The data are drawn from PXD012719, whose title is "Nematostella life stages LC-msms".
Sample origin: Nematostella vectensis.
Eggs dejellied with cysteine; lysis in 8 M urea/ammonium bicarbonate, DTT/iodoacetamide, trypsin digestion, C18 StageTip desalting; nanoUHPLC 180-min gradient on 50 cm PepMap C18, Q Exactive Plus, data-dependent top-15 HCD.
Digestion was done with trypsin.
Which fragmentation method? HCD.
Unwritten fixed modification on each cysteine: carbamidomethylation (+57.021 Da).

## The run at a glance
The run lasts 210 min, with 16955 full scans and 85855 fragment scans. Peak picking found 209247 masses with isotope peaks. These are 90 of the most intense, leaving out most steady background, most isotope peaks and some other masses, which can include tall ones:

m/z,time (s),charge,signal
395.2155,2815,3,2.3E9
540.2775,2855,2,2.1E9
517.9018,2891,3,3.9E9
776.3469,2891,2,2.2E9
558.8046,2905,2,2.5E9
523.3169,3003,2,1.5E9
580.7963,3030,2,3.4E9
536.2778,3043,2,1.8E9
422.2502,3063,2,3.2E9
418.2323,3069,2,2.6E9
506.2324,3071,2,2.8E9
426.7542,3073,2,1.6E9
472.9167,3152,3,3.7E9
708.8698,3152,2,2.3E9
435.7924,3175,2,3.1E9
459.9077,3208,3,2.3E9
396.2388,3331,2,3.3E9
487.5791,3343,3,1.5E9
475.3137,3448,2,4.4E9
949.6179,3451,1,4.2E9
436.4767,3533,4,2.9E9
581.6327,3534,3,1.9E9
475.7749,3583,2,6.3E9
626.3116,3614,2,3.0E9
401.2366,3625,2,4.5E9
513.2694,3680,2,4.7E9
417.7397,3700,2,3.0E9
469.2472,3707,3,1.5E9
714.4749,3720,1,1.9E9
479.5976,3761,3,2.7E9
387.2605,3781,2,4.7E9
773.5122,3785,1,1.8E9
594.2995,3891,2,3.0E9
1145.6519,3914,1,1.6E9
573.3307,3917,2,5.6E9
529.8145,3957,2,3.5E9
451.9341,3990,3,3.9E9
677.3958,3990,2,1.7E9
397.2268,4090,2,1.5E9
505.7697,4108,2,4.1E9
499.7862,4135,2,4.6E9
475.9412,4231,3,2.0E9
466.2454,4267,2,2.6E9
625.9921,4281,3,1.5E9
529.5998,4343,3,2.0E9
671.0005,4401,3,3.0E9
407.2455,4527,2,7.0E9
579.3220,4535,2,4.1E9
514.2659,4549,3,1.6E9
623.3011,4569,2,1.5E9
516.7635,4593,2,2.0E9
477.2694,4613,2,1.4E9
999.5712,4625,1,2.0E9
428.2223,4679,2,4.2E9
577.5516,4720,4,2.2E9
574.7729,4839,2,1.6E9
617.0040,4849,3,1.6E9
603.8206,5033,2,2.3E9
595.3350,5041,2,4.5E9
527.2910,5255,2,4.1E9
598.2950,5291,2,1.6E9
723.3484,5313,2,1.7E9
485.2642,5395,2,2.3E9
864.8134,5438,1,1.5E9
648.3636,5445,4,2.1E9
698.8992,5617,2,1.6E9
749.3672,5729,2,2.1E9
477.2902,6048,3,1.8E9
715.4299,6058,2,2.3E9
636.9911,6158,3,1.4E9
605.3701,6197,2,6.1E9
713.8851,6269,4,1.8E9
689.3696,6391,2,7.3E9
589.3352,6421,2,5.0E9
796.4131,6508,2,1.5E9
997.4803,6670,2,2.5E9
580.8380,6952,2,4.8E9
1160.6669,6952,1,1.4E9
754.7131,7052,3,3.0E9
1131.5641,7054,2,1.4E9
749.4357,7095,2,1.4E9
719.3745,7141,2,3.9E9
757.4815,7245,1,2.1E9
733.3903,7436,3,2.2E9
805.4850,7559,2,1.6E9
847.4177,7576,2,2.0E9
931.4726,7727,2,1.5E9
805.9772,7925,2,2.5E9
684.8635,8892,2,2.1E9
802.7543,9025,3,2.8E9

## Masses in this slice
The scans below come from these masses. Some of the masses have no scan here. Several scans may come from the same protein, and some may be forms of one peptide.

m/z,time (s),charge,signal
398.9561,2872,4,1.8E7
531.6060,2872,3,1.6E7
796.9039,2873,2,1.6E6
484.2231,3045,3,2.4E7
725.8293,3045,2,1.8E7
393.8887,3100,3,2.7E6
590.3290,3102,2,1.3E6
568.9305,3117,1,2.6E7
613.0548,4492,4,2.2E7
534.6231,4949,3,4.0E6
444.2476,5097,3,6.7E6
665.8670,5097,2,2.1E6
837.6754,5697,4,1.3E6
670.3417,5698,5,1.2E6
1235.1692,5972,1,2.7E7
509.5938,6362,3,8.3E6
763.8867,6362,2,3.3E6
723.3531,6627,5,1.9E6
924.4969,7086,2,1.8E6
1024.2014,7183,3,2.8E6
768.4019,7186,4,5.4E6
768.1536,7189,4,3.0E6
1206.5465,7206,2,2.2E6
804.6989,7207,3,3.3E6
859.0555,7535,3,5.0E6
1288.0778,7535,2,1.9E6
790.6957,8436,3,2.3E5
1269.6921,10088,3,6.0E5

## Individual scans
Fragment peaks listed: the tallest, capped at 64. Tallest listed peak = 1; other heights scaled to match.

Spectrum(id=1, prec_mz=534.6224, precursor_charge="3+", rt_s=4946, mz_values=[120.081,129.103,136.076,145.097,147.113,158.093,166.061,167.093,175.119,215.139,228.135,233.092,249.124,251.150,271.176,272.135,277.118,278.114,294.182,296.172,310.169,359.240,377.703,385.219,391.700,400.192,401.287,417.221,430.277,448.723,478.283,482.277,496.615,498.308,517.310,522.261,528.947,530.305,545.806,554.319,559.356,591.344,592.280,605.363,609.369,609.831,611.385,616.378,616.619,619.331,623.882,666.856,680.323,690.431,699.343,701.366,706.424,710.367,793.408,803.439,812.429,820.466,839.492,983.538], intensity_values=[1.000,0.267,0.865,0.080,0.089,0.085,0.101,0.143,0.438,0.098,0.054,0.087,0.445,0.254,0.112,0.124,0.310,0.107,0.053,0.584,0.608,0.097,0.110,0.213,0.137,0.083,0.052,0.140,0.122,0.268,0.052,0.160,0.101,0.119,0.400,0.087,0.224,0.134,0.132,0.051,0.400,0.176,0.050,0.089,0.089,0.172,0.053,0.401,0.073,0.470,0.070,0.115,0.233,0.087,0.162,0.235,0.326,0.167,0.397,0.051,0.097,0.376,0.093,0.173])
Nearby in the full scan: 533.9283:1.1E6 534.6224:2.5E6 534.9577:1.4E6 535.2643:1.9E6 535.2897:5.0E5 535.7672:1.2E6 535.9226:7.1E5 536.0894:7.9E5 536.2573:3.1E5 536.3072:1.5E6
Suggested sequence: DRIPHYNFGTLLR
How sure: 99%
From: Polysaccharide biosynthesis domain-containing protein (NEMVEDRAFT_v1g36078, A7RIJ4)
Annotated peaks:
  175.119 y1
  401.287 y3
  559.356 y5
  706.424 y6
  820.466 y7
  983.538 y8
  272.135 b2
  385.219 b3
  482.277 b4
  619.331 b5
  310.169 b5^2+
  391.700 b6^2+
  448.723 b7^2+
  522.261 b8^2+
  158.093 y1-NH3
  271.176 y2-NH3
  803.439 y7-NH3
  592.280 b10-H2O^2+
  528.947 parent-NH3^3+
  215.139 TL internal
  278.114 YN internal
  120.081 imm(F)
  136.076 imm(Y)

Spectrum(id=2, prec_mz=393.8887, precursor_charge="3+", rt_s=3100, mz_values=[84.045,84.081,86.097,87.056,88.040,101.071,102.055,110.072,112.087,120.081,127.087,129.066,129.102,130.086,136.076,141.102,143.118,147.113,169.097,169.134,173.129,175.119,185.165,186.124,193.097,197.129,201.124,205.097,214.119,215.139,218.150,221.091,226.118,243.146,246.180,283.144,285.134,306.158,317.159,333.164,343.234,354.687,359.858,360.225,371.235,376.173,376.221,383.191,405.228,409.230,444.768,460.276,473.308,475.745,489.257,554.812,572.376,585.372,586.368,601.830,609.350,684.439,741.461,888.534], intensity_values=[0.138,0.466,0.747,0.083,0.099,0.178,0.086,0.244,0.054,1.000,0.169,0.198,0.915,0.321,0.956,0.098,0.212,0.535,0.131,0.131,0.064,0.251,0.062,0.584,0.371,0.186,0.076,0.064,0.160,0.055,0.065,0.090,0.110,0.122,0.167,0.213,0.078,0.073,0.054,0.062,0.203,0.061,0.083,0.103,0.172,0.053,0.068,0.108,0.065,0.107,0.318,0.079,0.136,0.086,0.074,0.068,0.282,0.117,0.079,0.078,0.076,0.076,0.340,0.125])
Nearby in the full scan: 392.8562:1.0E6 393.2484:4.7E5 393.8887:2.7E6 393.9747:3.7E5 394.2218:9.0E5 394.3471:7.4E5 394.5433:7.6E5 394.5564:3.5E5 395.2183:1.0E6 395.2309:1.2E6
Suggested sequence: AGYFGVNKPVK
How sure: 99%
From: Acyl-CoA dehydrogenase 6 (NEMVEDRAFT_v1g247336, A7STN4)
Annotated peaks:
  147.113 y1
  246.180 y2
  343.234 y3
  585.372 y5
  684.439 y6
  741.461 y7
  371.235 y7^2+
  888.534 y8
  444.768 y8^2+
  554.812 y10^2+
  129.066 b2
  129.102 y1-H2O
  130.086 y1-NH3
  101.071 a2
  84.081 imm(K-NH3)
  87.056 imm(N)
  120.081 imm(F)
  136.076 imm(Y)

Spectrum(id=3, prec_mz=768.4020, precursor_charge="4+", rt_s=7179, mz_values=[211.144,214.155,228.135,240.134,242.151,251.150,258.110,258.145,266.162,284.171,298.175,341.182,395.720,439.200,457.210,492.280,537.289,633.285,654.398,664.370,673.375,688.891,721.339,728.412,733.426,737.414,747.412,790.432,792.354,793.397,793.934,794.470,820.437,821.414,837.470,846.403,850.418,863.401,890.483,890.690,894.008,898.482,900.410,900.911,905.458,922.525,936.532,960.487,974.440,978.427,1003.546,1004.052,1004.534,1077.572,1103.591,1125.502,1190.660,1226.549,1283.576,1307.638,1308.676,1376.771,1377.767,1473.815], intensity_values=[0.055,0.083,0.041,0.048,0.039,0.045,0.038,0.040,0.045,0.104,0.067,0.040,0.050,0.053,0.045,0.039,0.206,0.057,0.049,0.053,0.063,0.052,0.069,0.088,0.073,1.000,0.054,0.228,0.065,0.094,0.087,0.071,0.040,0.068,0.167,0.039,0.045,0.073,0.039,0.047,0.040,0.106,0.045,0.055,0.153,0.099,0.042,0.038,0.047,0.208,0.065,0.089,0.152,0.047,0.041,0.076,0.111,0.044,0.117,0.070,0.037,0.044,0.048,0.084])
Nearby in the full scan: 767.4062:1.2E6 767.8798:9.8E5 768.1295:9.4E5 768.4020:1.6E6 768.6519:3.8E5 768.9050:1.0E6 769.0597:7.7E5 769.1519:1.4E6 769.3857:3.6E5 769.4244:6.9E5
Suggested sequence: KMFDQAAADFTGISLPPEHLFVSAVLHK via the M+1 peak
How sure: 90%
From: Serpin domain-containing protein (NEMVEDRAFT_v1g122048, A7SKW7)
Annotated peaks:
  284.171 y2
  654.398 y6
  1376.771 y12
  688.891 y12^2+
  1473.815 y13
  737.414 y13^2+
  837.470 y15^2+
  894.008 y16^2+
  922.525 y17^2+
  721.339 b6
  863.401 b8
  978.427 b9
  1125.502 b10
  1226.549 b11
  1283.576 b12
  266.162 y2-H2O
  728.412 y13-H2O^2+
  633.285 b12-H2O^2+
  211.144 LP internal
  240.134 GIS-H2O internal
  251.150 HL internal
  258.110 AAD internal
  258.145 GIS internal
  298.175 SLP internal
  1377.767 y12 iso1

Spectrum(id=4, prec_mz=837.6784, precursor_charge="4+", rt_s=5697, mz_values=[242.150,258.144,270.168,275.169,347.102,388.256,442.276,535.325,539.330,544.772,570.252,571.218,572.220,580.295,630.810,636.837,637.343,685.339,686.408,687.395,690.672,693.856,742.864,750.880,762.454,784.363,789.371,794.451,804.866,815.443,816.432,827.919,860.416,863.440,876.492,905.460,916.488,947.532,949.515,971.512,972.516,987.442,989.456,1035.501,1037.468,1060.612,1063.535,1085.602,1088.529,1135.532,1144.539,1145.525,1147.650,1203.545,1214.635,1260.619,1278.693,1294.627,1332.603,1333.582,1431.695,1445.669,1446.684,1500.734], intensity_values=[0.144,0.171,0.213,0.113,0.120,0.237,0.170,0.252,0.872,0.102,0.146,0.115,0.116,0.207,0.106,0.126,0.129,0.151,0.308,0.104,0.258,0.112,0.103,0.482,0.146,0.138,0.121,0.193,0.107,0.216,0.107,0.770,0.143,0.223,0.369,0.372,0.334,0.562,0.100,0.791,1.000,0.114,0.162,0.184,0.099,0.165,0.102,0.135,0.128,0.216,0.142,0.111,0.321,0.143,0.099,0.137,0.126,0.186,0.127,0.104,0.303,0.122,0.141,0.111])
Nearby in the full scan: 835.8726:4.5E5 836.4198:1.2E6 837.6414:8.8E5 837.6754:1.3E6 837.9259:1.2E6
Suggested sequence: HQEHKELSVALNNPGATNEMSIANNLFLQK
How sure: 99%
From: Serpin domain-containing protein (NEMVEDRAFT_v1g122048, A7SKW7)
Annotated peaks:
  275.169 y2
  388.256 y3
  535.325 y4
  762.454 y6
  876.492 y7
  947.532 y8
  1060.612 y9
  1147.650 y10
  1278.693 y11
  789.371 b6
  1088.529 b9
  544.772 b9^2+
  580.295 b10^2+
  636.837 b11^2+
  693.856 b12^2+
  1500.734 b13
  750.880 b13^2+
  827.919 b15^2+
  863.440 b16^2+
  1035.501 b19^2+
  690.672 b19^3+
  1144.539 b21^2+
  258.144 y2-NH3
  1214.635 y23-H2O^2+
  685.339 b12-NH3^2+
  905.460 b17-NH3^2+
  1135.532 b21-H2O^2+
  242.150 LQ internal
  570.252 PGATNE internal
  637.343 b11^2+ iso1

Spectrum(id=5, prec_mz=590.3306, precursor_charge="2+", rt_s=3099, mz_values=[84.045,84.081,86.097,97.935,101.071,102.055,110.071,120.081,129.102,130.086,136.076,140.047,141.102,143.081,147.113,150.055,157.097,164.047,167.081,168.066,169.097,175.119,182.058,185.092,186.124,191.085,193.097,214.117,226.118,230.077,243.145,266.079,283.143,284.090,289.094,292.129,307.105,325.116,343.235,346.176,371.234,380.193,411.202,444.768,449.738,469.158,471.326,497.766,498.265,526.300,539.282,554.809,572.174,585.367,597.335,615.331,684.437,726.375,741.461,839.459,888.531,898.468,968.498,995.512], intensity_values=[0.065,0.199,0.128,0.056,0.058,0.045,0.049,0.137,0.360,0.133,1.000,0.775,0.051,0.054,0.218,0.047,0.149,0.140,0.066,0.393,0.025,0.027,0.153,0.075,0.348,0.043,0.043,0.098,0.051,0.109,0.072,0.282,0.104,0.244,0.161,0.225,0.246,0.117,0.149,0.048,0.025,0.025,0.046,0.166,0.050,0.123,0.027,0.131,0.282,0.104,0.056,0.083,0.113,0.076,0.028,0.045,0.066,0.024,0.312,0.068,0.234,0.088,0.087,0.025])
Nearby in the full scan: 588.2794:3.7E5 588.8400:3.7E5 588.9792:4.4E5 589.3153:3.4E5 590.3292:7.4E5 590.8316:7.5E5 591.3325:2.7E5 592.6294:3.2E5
The same neutral mass as scan 2, at another charge and at about the same time. Shared peaks include scan 2's y3, y5, y6, y7, y7^2+, y8, y8^2+ and y10^2+.
Suggested sequence: AGYFGVNKPVK
How sure: 99%
From: Acyl-CoA dehydrogenase 6 (NEMVEDRAFT_v1g247336, A7STN4)
Annotated peaks:
  147.113 y1
  343.235 y3
  471.326 y4
  585.367 y5
  684.437 y6
  741.461 y7
  371.234 y7^2+
  888.531 y8
  444.768 y8^2+
  526.300 y9^2+
  554.809 y10^2+
  292.129 b3
  129.102 y1-H2O
  130.086 y1-NH3
  101.071 a2
  84.081 imm(K-NH3)
  120.081 imm(F)
  136.076 imm(Y)

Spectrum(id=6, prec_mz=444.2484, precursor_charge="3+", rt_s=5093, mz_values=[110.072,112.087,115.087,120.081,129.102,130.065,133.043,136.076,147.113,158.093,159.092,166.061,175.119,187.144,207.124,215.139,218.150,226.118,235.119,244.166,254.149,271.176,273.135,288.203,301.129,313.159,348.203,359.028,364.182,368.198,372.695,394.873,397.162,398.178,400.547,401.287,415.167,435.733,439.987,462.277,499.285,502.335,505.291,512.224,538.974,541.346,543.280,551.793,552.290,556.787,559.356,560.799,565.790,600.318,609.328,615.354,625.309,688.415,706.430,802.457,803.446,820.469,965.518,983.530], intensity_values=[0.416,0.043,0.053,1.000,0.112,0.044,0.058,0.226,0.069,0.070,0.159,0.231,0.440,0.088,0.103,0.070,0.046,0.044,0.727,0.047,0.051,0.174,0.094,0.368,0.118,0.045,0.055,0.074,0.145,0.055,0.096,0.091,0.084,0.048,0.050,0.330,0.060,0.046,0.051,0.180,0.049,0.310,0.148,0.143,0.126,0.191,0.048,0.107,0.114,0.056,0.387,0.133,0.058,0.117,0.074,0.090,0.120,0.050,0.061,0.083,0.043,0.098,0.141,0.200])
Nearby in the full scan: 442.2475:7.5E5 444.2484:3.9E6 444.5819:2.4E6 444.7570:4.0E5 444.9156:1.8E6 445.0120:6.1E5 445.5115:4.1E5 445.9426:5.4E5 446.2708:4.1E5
Relative to scan 1, the neutral mass is about 271.12 Da lighter. Shared peaks include that scan's y1, y3, y5, y6, y7 and y8. Moved by the same mass, divided by the ion's charge: that scan's b5 to 348.203 (b3 here), b7^2+ to 313.159 (b5^2+ here).
Suggested sequence: IPHYNFGTLLR
How sure: 99%
From: Polysaccharide biosynthesis domain-containing protein (NEMVEDRAFT_v1g36078, A7RIJ4)
Annotated peaks:
  175.119 y1
  288.203 y2
  401.287 y3
  502.335 y4
  559.356 y5
  706.430 y6
  820.469 y7
  983.530 y8
  560.799 y9^2+
  609.328 y10^2+
  348.203 b3
  625.309 b5
  313.159 b5^2+
  158.093 y1-NH3
  271.176 y2-NH3
  541.346 y5-H2O
  688.415 y6-H2O
  802.457 y7-H2O
  803.446 y7-NH3
  965.518 y8-H2O
  551.793 y9-H2O^2+
  552.290 y9-NH3^2+
  600.318 y10-H2O^2+
  187.144 TL-CO internal
  207.124 PH-CO internal
  215.139 TL internal
  235.119 PH internal
  273.135 HY-CO internal
  301.129 HY internal
  512.224 PHYN internal
  110.072 imm(H)
  112.087 imm(R-NH3)
  120.081 imm(F)
  136.076 imm(Y)

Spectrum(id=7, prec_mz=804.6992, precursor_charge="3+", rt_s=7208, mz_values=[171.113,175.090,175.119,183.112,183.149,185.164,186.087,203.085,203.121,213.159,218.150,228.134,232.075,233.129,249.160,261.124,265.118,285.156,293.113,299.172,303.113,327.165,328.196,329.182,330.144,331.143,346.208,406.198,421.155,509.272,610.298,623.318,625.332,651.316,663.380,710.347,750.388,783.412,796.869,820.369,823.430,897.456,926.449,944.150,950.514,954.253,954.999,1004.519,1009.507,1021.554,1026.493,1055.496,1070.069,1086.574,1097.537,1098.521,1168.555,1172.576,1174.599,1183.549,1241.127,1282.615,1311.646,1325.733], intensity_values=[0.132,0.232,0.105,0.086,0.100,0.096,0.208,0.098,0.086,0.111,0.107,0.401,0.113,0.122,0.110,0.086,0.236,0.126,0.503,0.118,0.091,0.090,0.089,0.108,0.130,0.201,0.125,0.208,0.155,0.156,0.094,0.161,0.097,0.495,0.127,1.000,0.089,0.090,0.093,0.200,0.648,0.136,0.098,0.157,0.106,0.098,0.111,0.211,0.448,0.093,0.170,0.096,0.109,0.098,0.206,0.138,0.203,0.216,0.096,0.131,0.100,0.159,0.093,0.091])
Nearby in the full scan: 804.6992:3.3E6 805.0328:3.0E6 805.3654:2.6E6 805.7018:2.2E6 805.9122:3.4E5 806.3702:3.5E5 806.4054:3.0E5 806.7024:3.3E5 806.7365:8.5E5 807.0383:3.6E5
Suggested sequence: YEIVEDAPYCYWISNYQAK
How sure: 99%
From: Coronin (NEMVEDRAFT_v1g12130, A7SAI2)
Annotated peaks:
  218.150 y2
  346.208 y3
  509.272 y4
  623.318 y5
  710.347 y6
  823.430 y7
  1009.507 y8
  1172.576 y9
  796.869 y12^2+
  293.113 b2
  406.198 b3
  820.369 b7
  328.196 y3-H2O
  329.182 y3-NH3
  265.118 a2
  421.155 PYC internal

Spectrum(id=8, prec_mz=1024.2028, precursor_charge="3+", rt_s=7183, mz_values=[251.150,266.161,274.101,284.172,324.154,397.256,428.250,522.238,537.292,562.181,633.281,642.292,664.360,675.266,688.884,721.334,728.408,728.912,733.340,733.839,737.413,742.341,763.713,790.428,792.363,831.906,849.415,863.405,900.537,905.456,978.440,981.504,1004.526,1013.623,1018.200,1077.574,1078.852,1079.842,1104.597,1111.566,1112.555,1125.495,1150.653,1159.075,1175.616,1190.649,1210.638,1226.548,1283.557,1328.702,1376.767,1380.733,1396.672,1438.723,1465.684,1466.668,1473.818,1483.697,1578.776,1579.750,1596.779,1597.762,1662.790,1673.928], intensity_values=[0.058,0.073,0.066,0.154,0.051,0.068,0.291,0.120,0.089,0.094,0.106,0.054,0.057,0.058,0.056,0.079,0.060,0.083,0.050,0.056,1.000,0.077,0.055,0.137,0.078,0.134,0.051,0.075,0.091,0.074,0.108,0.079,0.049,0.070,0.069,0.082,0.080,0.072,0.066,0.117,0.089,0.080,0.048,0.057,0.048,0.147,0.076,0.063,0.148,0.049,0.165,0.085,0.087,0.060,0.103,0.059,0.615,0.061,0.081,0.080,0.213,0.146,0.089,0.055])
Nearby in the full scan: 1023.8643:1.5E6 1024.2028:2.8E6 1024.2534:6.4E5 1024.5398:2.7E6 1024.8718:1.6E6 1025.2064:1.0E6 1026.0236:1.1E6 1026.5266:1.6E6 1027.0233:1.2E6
Suggested sequence: KMFDQAAADFTGISLPPEHLFVSAVLHK via the M+1 peak
How sure: 99%
From: Serpin domain-containing protein (NEMVEDRAFT_v1g122048, A7SKW7)
Annotated peaks:
  284.172 y2
  397.256 y3
  900.537 y8
  1013.623 y9
  1150.653 y10
  1376.767 y12
  688.884 y12^2+
  1473.818 y13
  737.413 y13^2+
  1673.928 y15
  1210.638 y23^2+
  522.238 b4
  721.334 b6
  792.363 b7
  863.405 b8
  978.440 b9
  1125.495 b10
  1226.548 b11
  1283.557 b12
  642.292 b12^2+
  1396.672 b13
  1483.697 b14
  742.341 b14^2+
  1596.779 b15
  1159.075 b21^2+
  266.161 y2-H2O
  728.408 y13-H2O^2+
  728.912 y13-NH3^2+
  633.281 b5-NH3
  1465.684 b14-H2O
  1466.668 b14-NH3
  733.340 b14-H2O^2+
  733.839 b14-NH3^2+
  1578.776 b15-H2O
  1579.750 b15-NH3
  1018.200 parent-NH3^3+
  251.150 HL internal
  324.154 PPE internal

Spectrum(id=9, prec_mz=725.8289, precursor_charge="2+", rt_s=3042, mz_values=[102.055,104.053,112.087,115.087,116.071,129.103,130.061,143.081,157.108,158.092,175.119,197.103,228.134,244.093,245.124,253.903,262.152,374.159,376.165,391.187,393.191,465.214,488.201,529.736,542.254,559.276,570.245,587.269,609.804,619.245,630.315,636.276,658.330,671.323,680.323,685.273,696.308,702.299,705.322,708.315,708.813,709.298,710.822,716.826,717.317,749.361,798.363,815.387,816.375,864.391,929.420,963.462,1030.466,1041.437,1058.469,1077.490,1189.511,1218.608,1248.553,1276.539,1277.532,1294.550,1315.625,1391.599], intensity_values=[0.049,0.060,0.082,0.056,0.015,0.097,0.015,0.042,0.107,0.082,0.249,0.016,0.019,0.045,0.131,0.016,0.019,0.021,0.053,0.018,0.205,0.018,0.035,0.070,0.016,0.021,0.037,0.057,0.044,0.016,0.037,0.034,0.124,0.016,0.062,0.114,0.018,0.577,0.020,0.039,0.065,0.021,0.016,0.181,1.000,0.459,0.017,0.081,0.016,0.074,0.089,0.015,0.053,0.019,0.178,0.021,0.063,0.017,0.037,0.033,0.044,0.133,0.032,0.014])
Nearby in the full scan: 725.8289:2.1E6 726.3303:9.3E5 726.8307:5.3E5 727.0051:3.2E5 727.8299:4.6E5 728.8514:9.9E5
Suggested sequence: RGCNVDINEMSR
How sure: 99%
From: Coronin (NEMVEDRAFT_v1g12130, A7SAI2)
Annotated peaks:
  175.119 y1
  262.152 y2
  393.191 y3
  636.276 y5
  749.361 y6
  864.391 y7
  963.462 y8
  1077.490 y9
  1294.550 y11
  374.159 b3
  488.201 b4
  587.269 b5
  702.299 b6
  815.387 b7
  929.420 b8
  465.214 b8^2+
  1058.469 b9
  529.736 b9^2+
  1189.511 b10
  1276.539 b11
  157.108 y1-H2O
  158.092 y1-NH3
  245.124 y2-NH3
  376.165 y3-NH3
  619.245 y5-NH3
  1277.532 y11-NH3
  197.103 b2-NH3
  570.245 b5-NH3
  685.273 b6-NH3
  798.363 b7-NH3
  1041.437 b9-NH3
  559.276 a5
  1030.466 a9
  716.826 parent-H2O^2+
  717.317 parent-NH3^2+
  228.134 IN internal
  244.093 NE internal
  102.055 imm(E)
  104.053 imm(M)
  112.087 imm(R-NH3)

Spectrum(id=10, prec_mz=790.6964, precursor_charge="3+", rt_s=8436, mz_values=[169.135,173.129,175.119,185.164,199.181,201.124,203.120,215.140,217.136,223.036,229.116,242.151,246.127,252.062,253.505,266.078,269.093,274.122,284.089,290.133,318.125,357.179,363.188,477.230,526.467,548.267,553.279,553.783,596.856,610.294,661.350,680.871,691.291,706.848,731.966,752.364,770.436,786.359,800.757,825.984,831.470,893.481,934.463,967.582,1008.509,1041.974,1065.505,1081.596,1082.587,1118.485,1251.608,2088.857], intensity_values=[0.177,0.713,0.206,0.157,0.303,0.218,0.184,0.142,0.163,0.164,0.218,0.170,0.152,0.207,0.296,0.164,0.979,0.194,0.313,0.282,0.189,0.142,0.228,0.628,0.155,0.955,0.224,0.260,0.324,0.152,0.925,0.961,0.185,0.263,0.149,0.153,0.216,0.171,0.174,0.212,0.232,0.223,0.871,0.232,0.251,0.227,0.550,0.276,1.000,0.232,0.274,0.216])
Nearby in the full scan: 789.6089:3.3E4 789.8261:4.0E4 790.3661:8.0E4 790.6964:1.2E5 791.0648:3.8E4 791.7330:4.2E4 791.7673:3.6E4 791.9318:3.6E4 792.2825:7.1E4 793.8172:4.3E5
Suggested sequence: MWTTNGIQADWMCLLANTDK via the M+1 peak
How sure: 90%
From: Acyl-CoA dehydrogenase 6 (NEMVEDRAFT_v1g247336, A7STN4)
Annotated peaks:
  363.188 y3
  477.230 y4
  548.267 y5
  661.350 y6
  934.463 y8
  1065.505 y9
  318.125 b2
  691.291 b6
  1118.485 b10
  786.359 b7-H2O
  290.133 a2

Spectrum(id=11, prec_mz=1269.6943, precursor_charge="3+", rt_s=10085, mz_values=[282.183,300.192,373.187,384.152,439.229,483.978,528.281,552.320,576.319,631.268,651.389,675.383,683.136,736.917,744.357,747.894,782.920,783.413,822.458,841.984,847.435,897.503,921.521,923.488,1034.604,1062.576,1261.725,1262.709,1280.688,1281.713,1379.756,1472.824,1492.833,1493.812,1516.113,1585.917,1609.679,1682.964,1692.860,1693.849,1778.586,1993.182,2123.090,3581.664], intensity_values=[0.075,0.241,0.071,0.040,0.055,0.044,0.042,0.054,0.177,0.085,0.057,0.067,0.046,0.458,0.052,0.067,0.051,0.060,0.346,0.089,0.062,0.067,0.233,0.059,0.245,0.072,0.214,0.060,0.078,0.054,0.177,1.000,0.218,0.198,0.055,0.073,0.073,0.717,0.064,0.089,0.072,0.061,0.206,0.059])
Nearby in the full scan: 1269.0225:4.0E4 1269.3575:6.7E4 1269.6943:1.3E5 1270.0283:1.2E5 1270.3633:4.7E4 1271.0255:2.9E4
Suggested sequence: unassigned

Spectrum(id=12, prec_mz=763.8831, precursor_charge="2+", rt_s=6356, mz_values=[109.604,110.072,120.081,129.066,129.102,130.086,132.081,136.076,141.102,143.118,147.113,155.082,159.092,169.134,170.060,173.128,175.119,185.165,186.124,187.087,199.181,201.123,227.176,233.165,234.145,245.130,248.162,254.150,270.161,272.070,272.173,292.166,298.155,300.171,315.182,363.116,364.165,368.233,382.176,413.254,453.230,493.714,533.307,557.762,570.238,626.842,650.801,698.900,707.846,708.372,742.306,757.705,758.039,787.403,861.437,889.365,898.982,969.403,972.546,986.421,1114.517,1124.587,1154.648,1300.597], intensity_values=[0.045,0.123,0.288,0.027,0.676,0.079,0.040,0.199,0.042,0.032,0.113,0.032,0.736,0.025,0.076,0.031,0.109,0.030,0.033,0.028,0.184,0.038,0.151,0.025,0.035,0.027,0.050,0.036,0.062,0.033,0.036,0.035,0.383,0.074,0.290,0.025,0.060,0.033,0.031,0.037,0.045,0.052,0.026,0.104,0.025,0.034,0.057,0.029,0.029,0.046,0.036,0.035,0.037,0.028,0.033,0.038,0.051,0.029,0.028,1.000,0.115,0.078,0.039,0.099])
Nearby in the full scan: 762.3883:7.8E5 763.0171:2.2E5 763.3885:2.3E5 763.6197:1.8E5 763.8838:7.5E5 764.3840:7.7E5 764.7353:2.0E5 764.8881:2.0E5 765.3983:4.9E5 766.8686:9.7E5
Suggested sequence: ILWKPFCEMFR
How sure: 99%
From: Polysaccharide biosynthesis domain-containing protein (NEMVEDRAFT_v1g36078, A7RIJ4)
Annotated peaks:
  175.119 y1
  453.230 y3
  742.306 y5
  889.365 y6
  986.421 y7
  493.714 y7^2+
  1114.517 y8
  557.762 y8^2+
  1300.597 y9
  650.801 y9^2+
  227.176 b2
  413.254 b3
  969.403 y7-NH3
  199.181 a2
  245.130 PF internal
  300.171 LW internal
  315.182 WK internal
  120.081 imm(F)
  159.092 imm(W)

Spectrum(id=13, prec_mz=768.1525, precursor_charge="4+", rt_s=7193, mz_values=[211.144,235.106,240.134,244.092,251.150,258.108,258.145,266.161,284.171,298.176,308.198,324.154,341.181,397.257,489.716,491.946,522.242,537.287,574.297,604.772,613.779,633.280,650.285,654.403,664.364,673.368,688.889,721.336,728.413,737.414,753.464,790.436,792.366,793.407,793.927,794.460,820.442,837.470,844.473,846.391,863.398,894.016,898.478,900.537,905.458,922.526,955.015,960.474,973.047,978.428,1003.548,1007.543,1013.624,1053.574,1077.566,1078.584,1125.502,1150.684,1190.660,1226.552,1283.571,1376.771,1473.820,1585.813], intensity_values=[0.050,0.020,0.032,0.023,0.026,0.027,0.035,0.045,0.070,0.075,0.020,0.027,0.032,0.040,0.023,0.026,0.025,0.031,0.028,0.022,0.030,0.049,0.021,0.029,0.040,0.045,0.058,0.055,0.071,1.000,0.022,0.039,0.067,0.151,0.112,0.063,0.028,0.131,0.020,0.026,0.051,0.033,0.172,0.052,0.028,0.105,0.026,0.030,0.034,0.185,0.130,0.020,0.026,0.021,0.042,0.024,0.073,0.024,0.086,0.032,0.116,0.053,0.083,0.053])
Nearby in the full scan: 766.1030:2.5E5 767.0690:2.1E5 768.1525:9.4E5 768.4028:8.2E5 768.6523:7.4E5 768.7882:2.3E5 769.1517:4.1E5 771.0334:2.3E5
Suggested sequence: KMFDQAAADFTGISLPPEHLFVSAVLHK
How sure: 99%
From: Serpin domain-containing protein (NEMVEDRAFT_v1g122048, A7SKW7)
Annotated peaks:
  284.171 y2
  397.257 y3
  654.403 y6
  753.464 y7
  900.537 y8
  1013.624 y9
  1150.684 y10
  1376.771 y12
  688.889 y12^2+
  1473.820 y13
  737.414 y13^2+
  491.946 y13^3+
  837.470 y15^2+
  894.016 y16^2+
  922.526 y17^2+
  973.047 y18^2+
  522.242 b4
  721.336 b6
  792.366 b7
  863.398 b8
  978.428 b9
  489.716 b9^2+
  1125.502 b10
  1226.552 b11
  613.779 b11^2+
  1283.571 b12
  960.474 b18^2+
  266.161 y2-H2O
  728.413 y13-H2O^2+
  633.280 b5-NH3
  846.391 b8-NH3
  604.772 b11-H2O^2+
  211.144 LP internal
  240.134 GIS-H2O internal
  244.092 DQ internal
  251.150 HL internal
  258.108 AAD internal
  258.145 GIS internal
  298.176 SLP internal
  308.198 LPP internal
  324.154 PPE internal
  574.297 PPEHL internal

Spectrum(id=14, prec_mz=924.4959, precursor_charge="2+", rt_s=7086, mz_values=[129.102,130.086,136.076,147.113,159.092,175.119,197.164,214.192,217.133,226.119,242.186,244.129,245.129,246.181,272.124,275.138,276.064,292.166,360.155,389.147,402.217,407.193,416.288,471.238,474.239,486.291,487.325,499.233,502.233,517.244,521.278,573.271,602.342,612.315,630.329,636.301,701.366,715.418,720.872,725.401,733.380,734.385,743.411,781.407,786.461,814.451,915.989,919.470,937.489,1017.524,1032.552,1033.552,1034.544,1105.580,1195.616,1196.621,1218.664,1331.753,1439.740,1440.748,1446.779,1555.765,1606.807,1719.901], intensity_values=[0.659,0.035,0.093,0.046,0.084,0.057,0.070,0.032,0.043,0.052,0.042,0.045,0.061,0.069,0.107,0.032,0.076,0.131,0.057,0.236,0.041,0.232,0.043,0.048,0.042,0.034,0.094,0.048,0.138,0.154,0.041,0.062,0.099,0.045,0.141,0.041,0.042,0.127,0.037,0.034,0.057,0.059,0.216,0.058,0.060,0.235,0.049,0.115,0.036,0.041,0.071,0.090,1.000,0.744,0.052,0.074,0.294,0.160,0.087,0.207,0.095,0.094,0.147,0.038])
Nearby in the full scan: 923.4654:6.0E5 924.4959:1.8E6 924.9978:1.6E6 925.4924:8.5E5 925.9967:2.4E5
Suggested sequence: KICDLIAPGVFNMLTR
How sure: 99%
From: Serpin domain-containing protein (NEMVEDRAFT_v1g122048, A7SKW7)
Annotated peaks:
  175.119 y1
  781.407 y6
  937.489 y8
  1034.544 y9
  1105.580 y10
  1218.664 y11
  1331.753 y12
  1446.779 y13
  1606.807 y14
  1719.901 y15
  242.186 b2
  402.217 b3
  517.244 b4
  630.329 b5
  743.411 b6
  814.451 b7
  1017.524 y9-NH3
  499.233 b4-H2O
  612.315 b5-H2O
  725.401 b6-H2O
  214.192 a2
  715.418 a6
  915.989 parent-NH3^2+
  226.119 APG internal
  276.064 CD internal
  389.147 ICD internal
  502.233 ICDL internal
Likely interfering peptide: YKDPFYLWMDAGIVK, charge 2, m/z 923.46; its peaks: y1 147.113, y2 246.181, b2 292.166, b3 407.193, y4 416.288, y5 487.325, y8 919.470, y9 1032.552, y10 1195.616, y12 1439.740

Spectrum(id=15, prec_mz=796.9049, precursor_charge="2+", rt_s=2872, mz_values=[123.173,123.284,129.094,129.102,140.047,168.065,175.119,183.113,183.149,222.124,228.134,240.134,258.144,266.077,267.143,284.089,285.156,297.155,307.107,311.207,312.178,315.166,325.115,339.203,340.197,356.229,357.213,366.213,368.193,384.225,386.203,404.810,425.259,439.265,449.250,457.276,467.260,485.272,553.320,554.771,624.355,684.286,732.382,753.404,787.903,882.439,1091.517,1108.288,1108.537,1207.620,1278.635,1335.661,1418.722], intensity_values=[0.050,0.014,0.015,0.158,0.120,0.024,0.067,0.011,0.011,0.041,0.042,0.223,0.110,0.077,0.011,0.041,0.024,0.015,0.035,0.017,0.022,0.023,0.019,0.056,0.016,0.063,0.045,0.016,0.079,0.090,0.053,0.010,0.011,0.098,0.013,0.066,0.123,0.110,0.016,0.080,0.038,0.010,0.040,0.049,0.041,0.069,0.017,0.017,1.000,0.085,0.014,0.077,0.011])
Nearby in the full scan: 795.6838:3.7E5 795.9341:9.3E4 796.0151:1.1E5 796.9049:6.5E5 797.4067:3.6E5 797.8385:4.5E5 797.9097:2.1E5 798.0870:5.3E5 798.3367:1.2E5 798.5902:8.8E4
Suggested sequence: EKGAVPEEEAQIHR
How sure: 99%
From: Small ribosomal subunit protein uS10 (NEMVEDRAFT_v1g188999, A7SES9)
Annotated peaks:
  175.119 y1
  312.178 y2
  425.259 y3
  553.320 y4
  624.355 y5
  753.404 y6
  882.439 y7
  1108.537 y9
  554.771 y9^2+
  1278.635 y11
  1335.661 y12
  732.382 y13^2+
  258.144 b2
  315.166 b3
  386.203 b4
  485.272 b5
  1091.517 y9-NH3
  240.134 b2-H2O
  297.155 b3-H2O
  368.193 b4-H2O
  467.260 b5-H2O
  457.276 a5
  787.903 parent-H2O^2+
  228.134 GAV internal
  356.229 KGAV internal
  684.286 PEEEAQ internal

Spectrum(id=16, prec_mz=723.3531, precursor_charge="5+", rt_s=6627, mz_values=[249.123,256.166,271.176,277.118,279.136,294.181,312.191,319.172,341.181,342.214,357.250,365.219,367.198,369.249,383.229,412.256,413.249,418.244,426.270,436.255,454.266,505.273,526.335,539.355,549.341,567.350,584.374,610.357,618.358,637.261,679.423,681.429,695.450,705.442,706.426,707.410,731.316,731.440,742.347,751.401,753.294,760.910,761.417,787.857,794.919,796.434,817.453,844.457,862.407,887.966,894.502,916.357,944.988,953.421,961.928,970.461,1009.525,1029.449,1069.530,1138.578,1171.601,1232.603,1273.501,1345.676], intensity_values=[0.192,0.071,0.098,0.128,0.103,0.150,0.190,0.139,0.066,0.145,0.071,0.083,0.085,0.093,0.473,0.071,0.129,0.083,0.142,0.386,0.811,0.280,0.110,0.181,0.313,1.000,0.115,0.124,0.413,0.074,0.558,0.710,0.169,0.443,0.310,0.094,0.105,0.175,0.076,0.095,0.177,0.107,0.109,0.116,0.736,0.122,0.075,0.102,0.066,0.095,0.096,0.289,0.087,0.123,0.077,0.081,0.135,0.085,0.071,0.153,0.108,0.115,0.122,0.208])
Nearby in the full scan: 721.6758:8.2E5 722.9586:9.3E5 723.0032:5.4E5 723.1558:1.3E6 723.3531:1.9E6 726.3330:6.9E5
Suggested sequence: FEQDLTHDKMTDIFNSVSSQRPADVEVYIPK via the M+3 peak
How sure: 80%
Not ruled out: FEQDLTHDKMTDIFN(deam)SVSSQRPADVEVYIPK via the M+2 peak, 10%
The 1 Da shift has two readings: isotope or deamidation.
From: Serpin domain-containing protein (NEMVEDRAFT_v1g122048, A7SKW7)
Annotated peaks for the first candidate:
  357.250 y3
  751.401 y13^2+
  794.919 y14^2+
  844.457 y15^2+
  887.966 y16^2+
  944.988 y17^2+
  277.118 b2
  731.316 b12^2+
  787.857 b13^2+
  961.928 b16^2+
  1009.525 y18-H2O^2+
  953.421 b16-NH3^2+
  249.123 a2

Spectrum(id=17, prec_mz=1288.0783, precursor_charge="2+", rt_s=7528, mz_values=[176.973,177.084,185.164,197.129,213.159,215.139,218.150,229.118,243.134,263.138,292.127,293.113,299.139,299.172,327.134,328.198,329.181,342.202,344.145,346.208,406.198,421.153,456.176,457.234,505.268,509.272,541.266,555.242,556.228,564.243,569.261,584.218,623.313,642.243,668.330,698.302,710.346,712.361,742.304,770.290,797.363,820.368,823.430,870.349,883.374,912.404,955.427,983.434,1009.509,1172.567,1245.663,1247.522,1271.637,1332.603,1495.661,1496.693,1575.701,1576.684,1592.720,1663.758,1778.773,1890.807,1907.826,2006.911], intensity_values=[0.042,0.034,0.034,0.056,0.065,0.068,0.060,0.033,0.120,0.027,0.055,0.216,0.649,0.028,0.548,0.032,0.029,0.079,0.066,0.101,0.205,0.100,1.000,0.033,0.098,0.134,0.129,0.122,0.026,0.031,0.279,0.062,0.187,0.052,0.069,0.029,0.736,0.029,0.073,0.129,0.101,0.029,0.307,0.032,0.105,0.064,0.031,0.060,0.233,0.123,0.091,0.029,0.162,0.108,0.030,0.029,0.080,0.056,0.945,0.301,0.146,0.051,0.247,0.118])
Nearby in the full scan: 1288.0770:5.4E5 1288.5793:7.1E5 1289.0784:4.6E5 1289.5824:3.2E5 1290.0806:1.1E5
Relative to scan 7, the neutral mass is about 163.07 Da heavier. The peaks in common include that scan's y2, y3, y4, y5, y6, y7, y8 and y9. Shifted by that mass: that scan's b2 to 456.176 (b3 here), b3 to 569.261 (b4 here), b7 to 983.434 (b8 here).
Suggested sequence: YYEIVEDAPYCYWISNYQAK
How sure: 99%
From: Coronin (NEMVEDRAFT_v1g12130, A7SAI2)
Annotated peaks:
  218.150 y2
  346.208 y3
  509.272 y4
  623.313 y5
  710.346 y6
  823.430 y7
  1009.509 y8
  1172.567 y9
  1332.603 y10
  1495.661 y11
  1592.720 y12
  1663.758 y13
  1778.773 y14
  1907.826 y15
  2006.911 y16
  327.134 b2
  456.176 b3
  569.261 b4
  668.330 b5
  912.404 b7
  983.434 b8
  328.198 y3-H2O
  329.181 y3-NH3
  1575.701 y12-NH3
  1890.807 y15-NH3
  299.139 a2
  541.266 a4
  185.164 IV-CO internal
  213.159 IV internal
  215.139 EI-CO internal
  229.118 VE internal
  243.134 EI internal
  292.127 YQ internal
  293.113 YE internal
  342.202 EIV internal
  344.145 VED internal
  406.198 YEI internal
  421.153 PYC internal
  505.268 YEIV internal
  584.218 PYCY internal
  883.374 PYCYWI internal

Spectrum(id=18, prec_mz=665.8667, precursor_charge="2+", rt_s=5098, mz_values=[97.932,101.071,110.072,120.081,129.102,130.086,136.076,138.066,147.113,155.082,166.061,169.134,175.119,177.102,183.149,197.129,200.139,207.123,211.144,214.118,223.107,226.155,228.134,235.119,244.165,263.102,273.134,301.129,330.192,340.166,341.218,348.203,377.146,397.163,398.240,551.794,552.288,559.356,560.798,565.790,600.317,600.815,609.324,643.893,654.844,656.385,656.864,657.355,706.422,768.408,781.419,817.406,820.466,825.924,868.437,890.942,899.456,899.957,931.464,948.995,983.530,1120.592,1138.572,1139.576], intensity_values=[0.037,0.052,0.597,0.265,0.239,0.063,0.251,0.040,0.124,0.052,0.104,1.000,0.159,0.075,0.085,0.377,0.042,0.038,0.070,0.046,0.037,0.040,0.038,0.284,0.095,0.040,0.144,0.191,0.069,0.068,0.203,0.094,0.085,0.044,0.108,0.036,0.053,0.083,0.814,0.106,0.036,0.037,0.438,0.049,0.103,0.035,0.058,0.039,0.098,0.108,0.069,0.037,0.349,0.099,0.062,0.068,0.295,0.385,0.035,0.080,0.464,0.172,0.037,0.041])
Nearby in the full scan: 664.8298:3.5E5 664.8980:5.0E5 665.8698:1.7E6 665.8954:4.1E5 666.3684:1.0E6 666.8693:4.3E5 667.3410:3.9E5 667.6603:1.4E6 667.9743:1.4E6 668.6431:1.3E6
Same neutral mass as scan 6, at another charge and at about the same time. Recurring here: scan 6's b3, y1, y5, y6, y7, y8, y9^2+ and y10^2+.
Suggested sequence: IPHYNFGTLLR
How sure: 99%
From: Polysaccharide biosynthesis domain-containing protein (NEMVEDRAFT_v1g36078, A7RIJ4)
Annotated peaks:
  175.119 y1
  559.356 y5
  706.422 y6
  820.466 y7
  983.530 y8
  1120.592 y9
  560.798 y9^2+
  609.324 y10^2+
  211.144 b2
  348.203 b3
  551.794 y9-H2O^2+
  552.288 y9-NH3^2+
  600.317 y10-H2O^2+
  600.815 y10-NH3^2+
  330.192 b3-H2O
  183.149 a2
  656.864 parent-H2O^2+
  657.355 parent-NH3^2+
  207.123 PH-CO internal
  235.119 PH internal
  273.134 HY-CO internal
  301.129 HY internal
  110.072 imm(H)
  120.081 imm(F)
  136.076 imm(Y)

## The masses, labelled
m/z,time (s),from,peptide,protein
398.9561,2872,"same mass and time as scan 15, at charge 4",EKGAVPEEEAQIHR,Small ribosomal subunit protein uS10 (A7SES9)
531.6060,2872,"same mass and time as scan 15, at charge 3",EKGAVPEEEAQIHR,Small ribosomal subunit protein uS10 (A7SES9)
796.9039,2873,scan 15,EKGAVPEEEAQIHR,Small ribosomal subunit protein uS10 (A7SES9)
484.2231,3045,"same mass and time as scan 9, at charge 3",RGCNVDINEMSR,Coronin (A7SAI2)
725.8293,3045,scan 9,RGCNVDINEMSR,Coronin (A7SAI2)
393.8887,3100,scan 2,AGYFGVNKPVK,Acyl-CoA dehydrogenase 6 (A7STN4)
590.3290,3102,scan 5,AGYFGVNKPVK,Acyl-CoA dehydrogenase 6 (A7STN4)
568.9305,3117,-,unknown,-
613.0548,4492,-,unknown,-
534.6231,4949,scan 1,DRIPHYNFGTLLR,Polysaccharide biosynthesis domain-containing protein (A7RIJ4)
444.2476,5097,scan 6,IPHYNFGTLLR,Polysaccharide biosynthesis domain-containing protein (A7RIJ4)
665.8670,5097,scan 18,IPHYNFGTLLR,Polysaccharide biosynthesis domain-containing protein (A7RIJ4)
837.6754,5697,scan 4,HQEHKELSVALNNPGATNEMSIANNLFLQK,Serpin domain-containing protein (A7SKW7)
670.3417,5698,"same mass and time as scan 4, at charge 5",HQEHKELSVALNNPGATNEMSIANNLFLQK,Serpin domain-containing protein (A7SKW7)
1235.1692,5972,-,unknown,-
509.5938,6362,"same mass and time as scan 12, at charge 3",ILWKPFCEMFR,Polysaccharide biosynthesis domain-containing protein (A7RIJ4)
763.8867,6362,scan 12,ILWKPFCEMFR,Polysaccharide biosynthesis domain-containing protein (A7RIJ4)
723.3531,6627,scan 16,FEQDLTHDKMTDIFNSVSSQRPADVEVYIPK via the M+3 peak (uncertain),Serpin domain-containing protein (A7SKW7)
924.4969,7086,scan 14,KICDLIAPGVFNMLTR,Serpin domain-containing protein (A7SKW7)
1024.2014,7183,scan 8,KMFDQAAADFTGISLPPEHLFVSAVLHK via the M+1 peak,Serpin domain-containing protein (A7SKW7)
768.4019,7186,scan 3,KMFDQAAADFTGISLPPEHLFVSAVLHK via the M+1 peak,Serpin domain-containing protein (A7SKW7)
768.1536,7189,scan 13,KMFDQAAADFTGISLPPEHLFVSAVLHK,Serpin domain-containing protein (A7SKW7)
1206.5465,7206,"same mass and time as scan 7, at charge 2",YEIVEDAPYCYWISNYQAK,Coronin (A7SAI2)
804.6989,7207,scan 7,YEIVEDAPYCYWISNYQAK,Coronin (A7SAI2)
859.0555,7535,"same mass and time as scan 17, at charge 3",YYEIVEDAPYCYWISNYQAK,Coronin (A7SAI2)
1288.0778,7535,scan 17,YYEIVEDAPYCYWISNYQAK,Coronin (A7SAI2)
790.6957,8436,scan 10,MWTTNGIQADWMCLLANTDK via the M+1 peak,Acyl-CoA dehydrogenase 6 (A7STN4)
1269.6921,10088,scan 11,unknown,-

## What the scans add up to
- Scans 1, 6, 12 and 18: 3 peptides of Polysaccharide biosynthesis domain-containing protein (NEMVEDRAFT_v1g36078, A7RIJ4). These scans cover residues 65-88 of its 122 residues.
- Scans 2, 5 and 10: 2 peptides of Acyl-CoA dehydrogenase 6 (NEMVEDRAFT_v1g247336, A7STN4). These scans cover residues 91-101 and 199-218 of its 431 residues.
- Scans 3, 4, 8, 13, 14 and 16: 4 peptides of Serpin domain-containing protein (NEMVEDRAFT_v1g122048, A7SKW7). These scans cover residues 60-89, 136-151, 235-265 and 285-312 of its 374 residues.
- Scans 7, 9 and 17: 3 peptides of Coronin (NEMVEDRAFT_v1g12130, A7SAI2). These scans cover residues 289-308 and 320-331 of its 394 residues.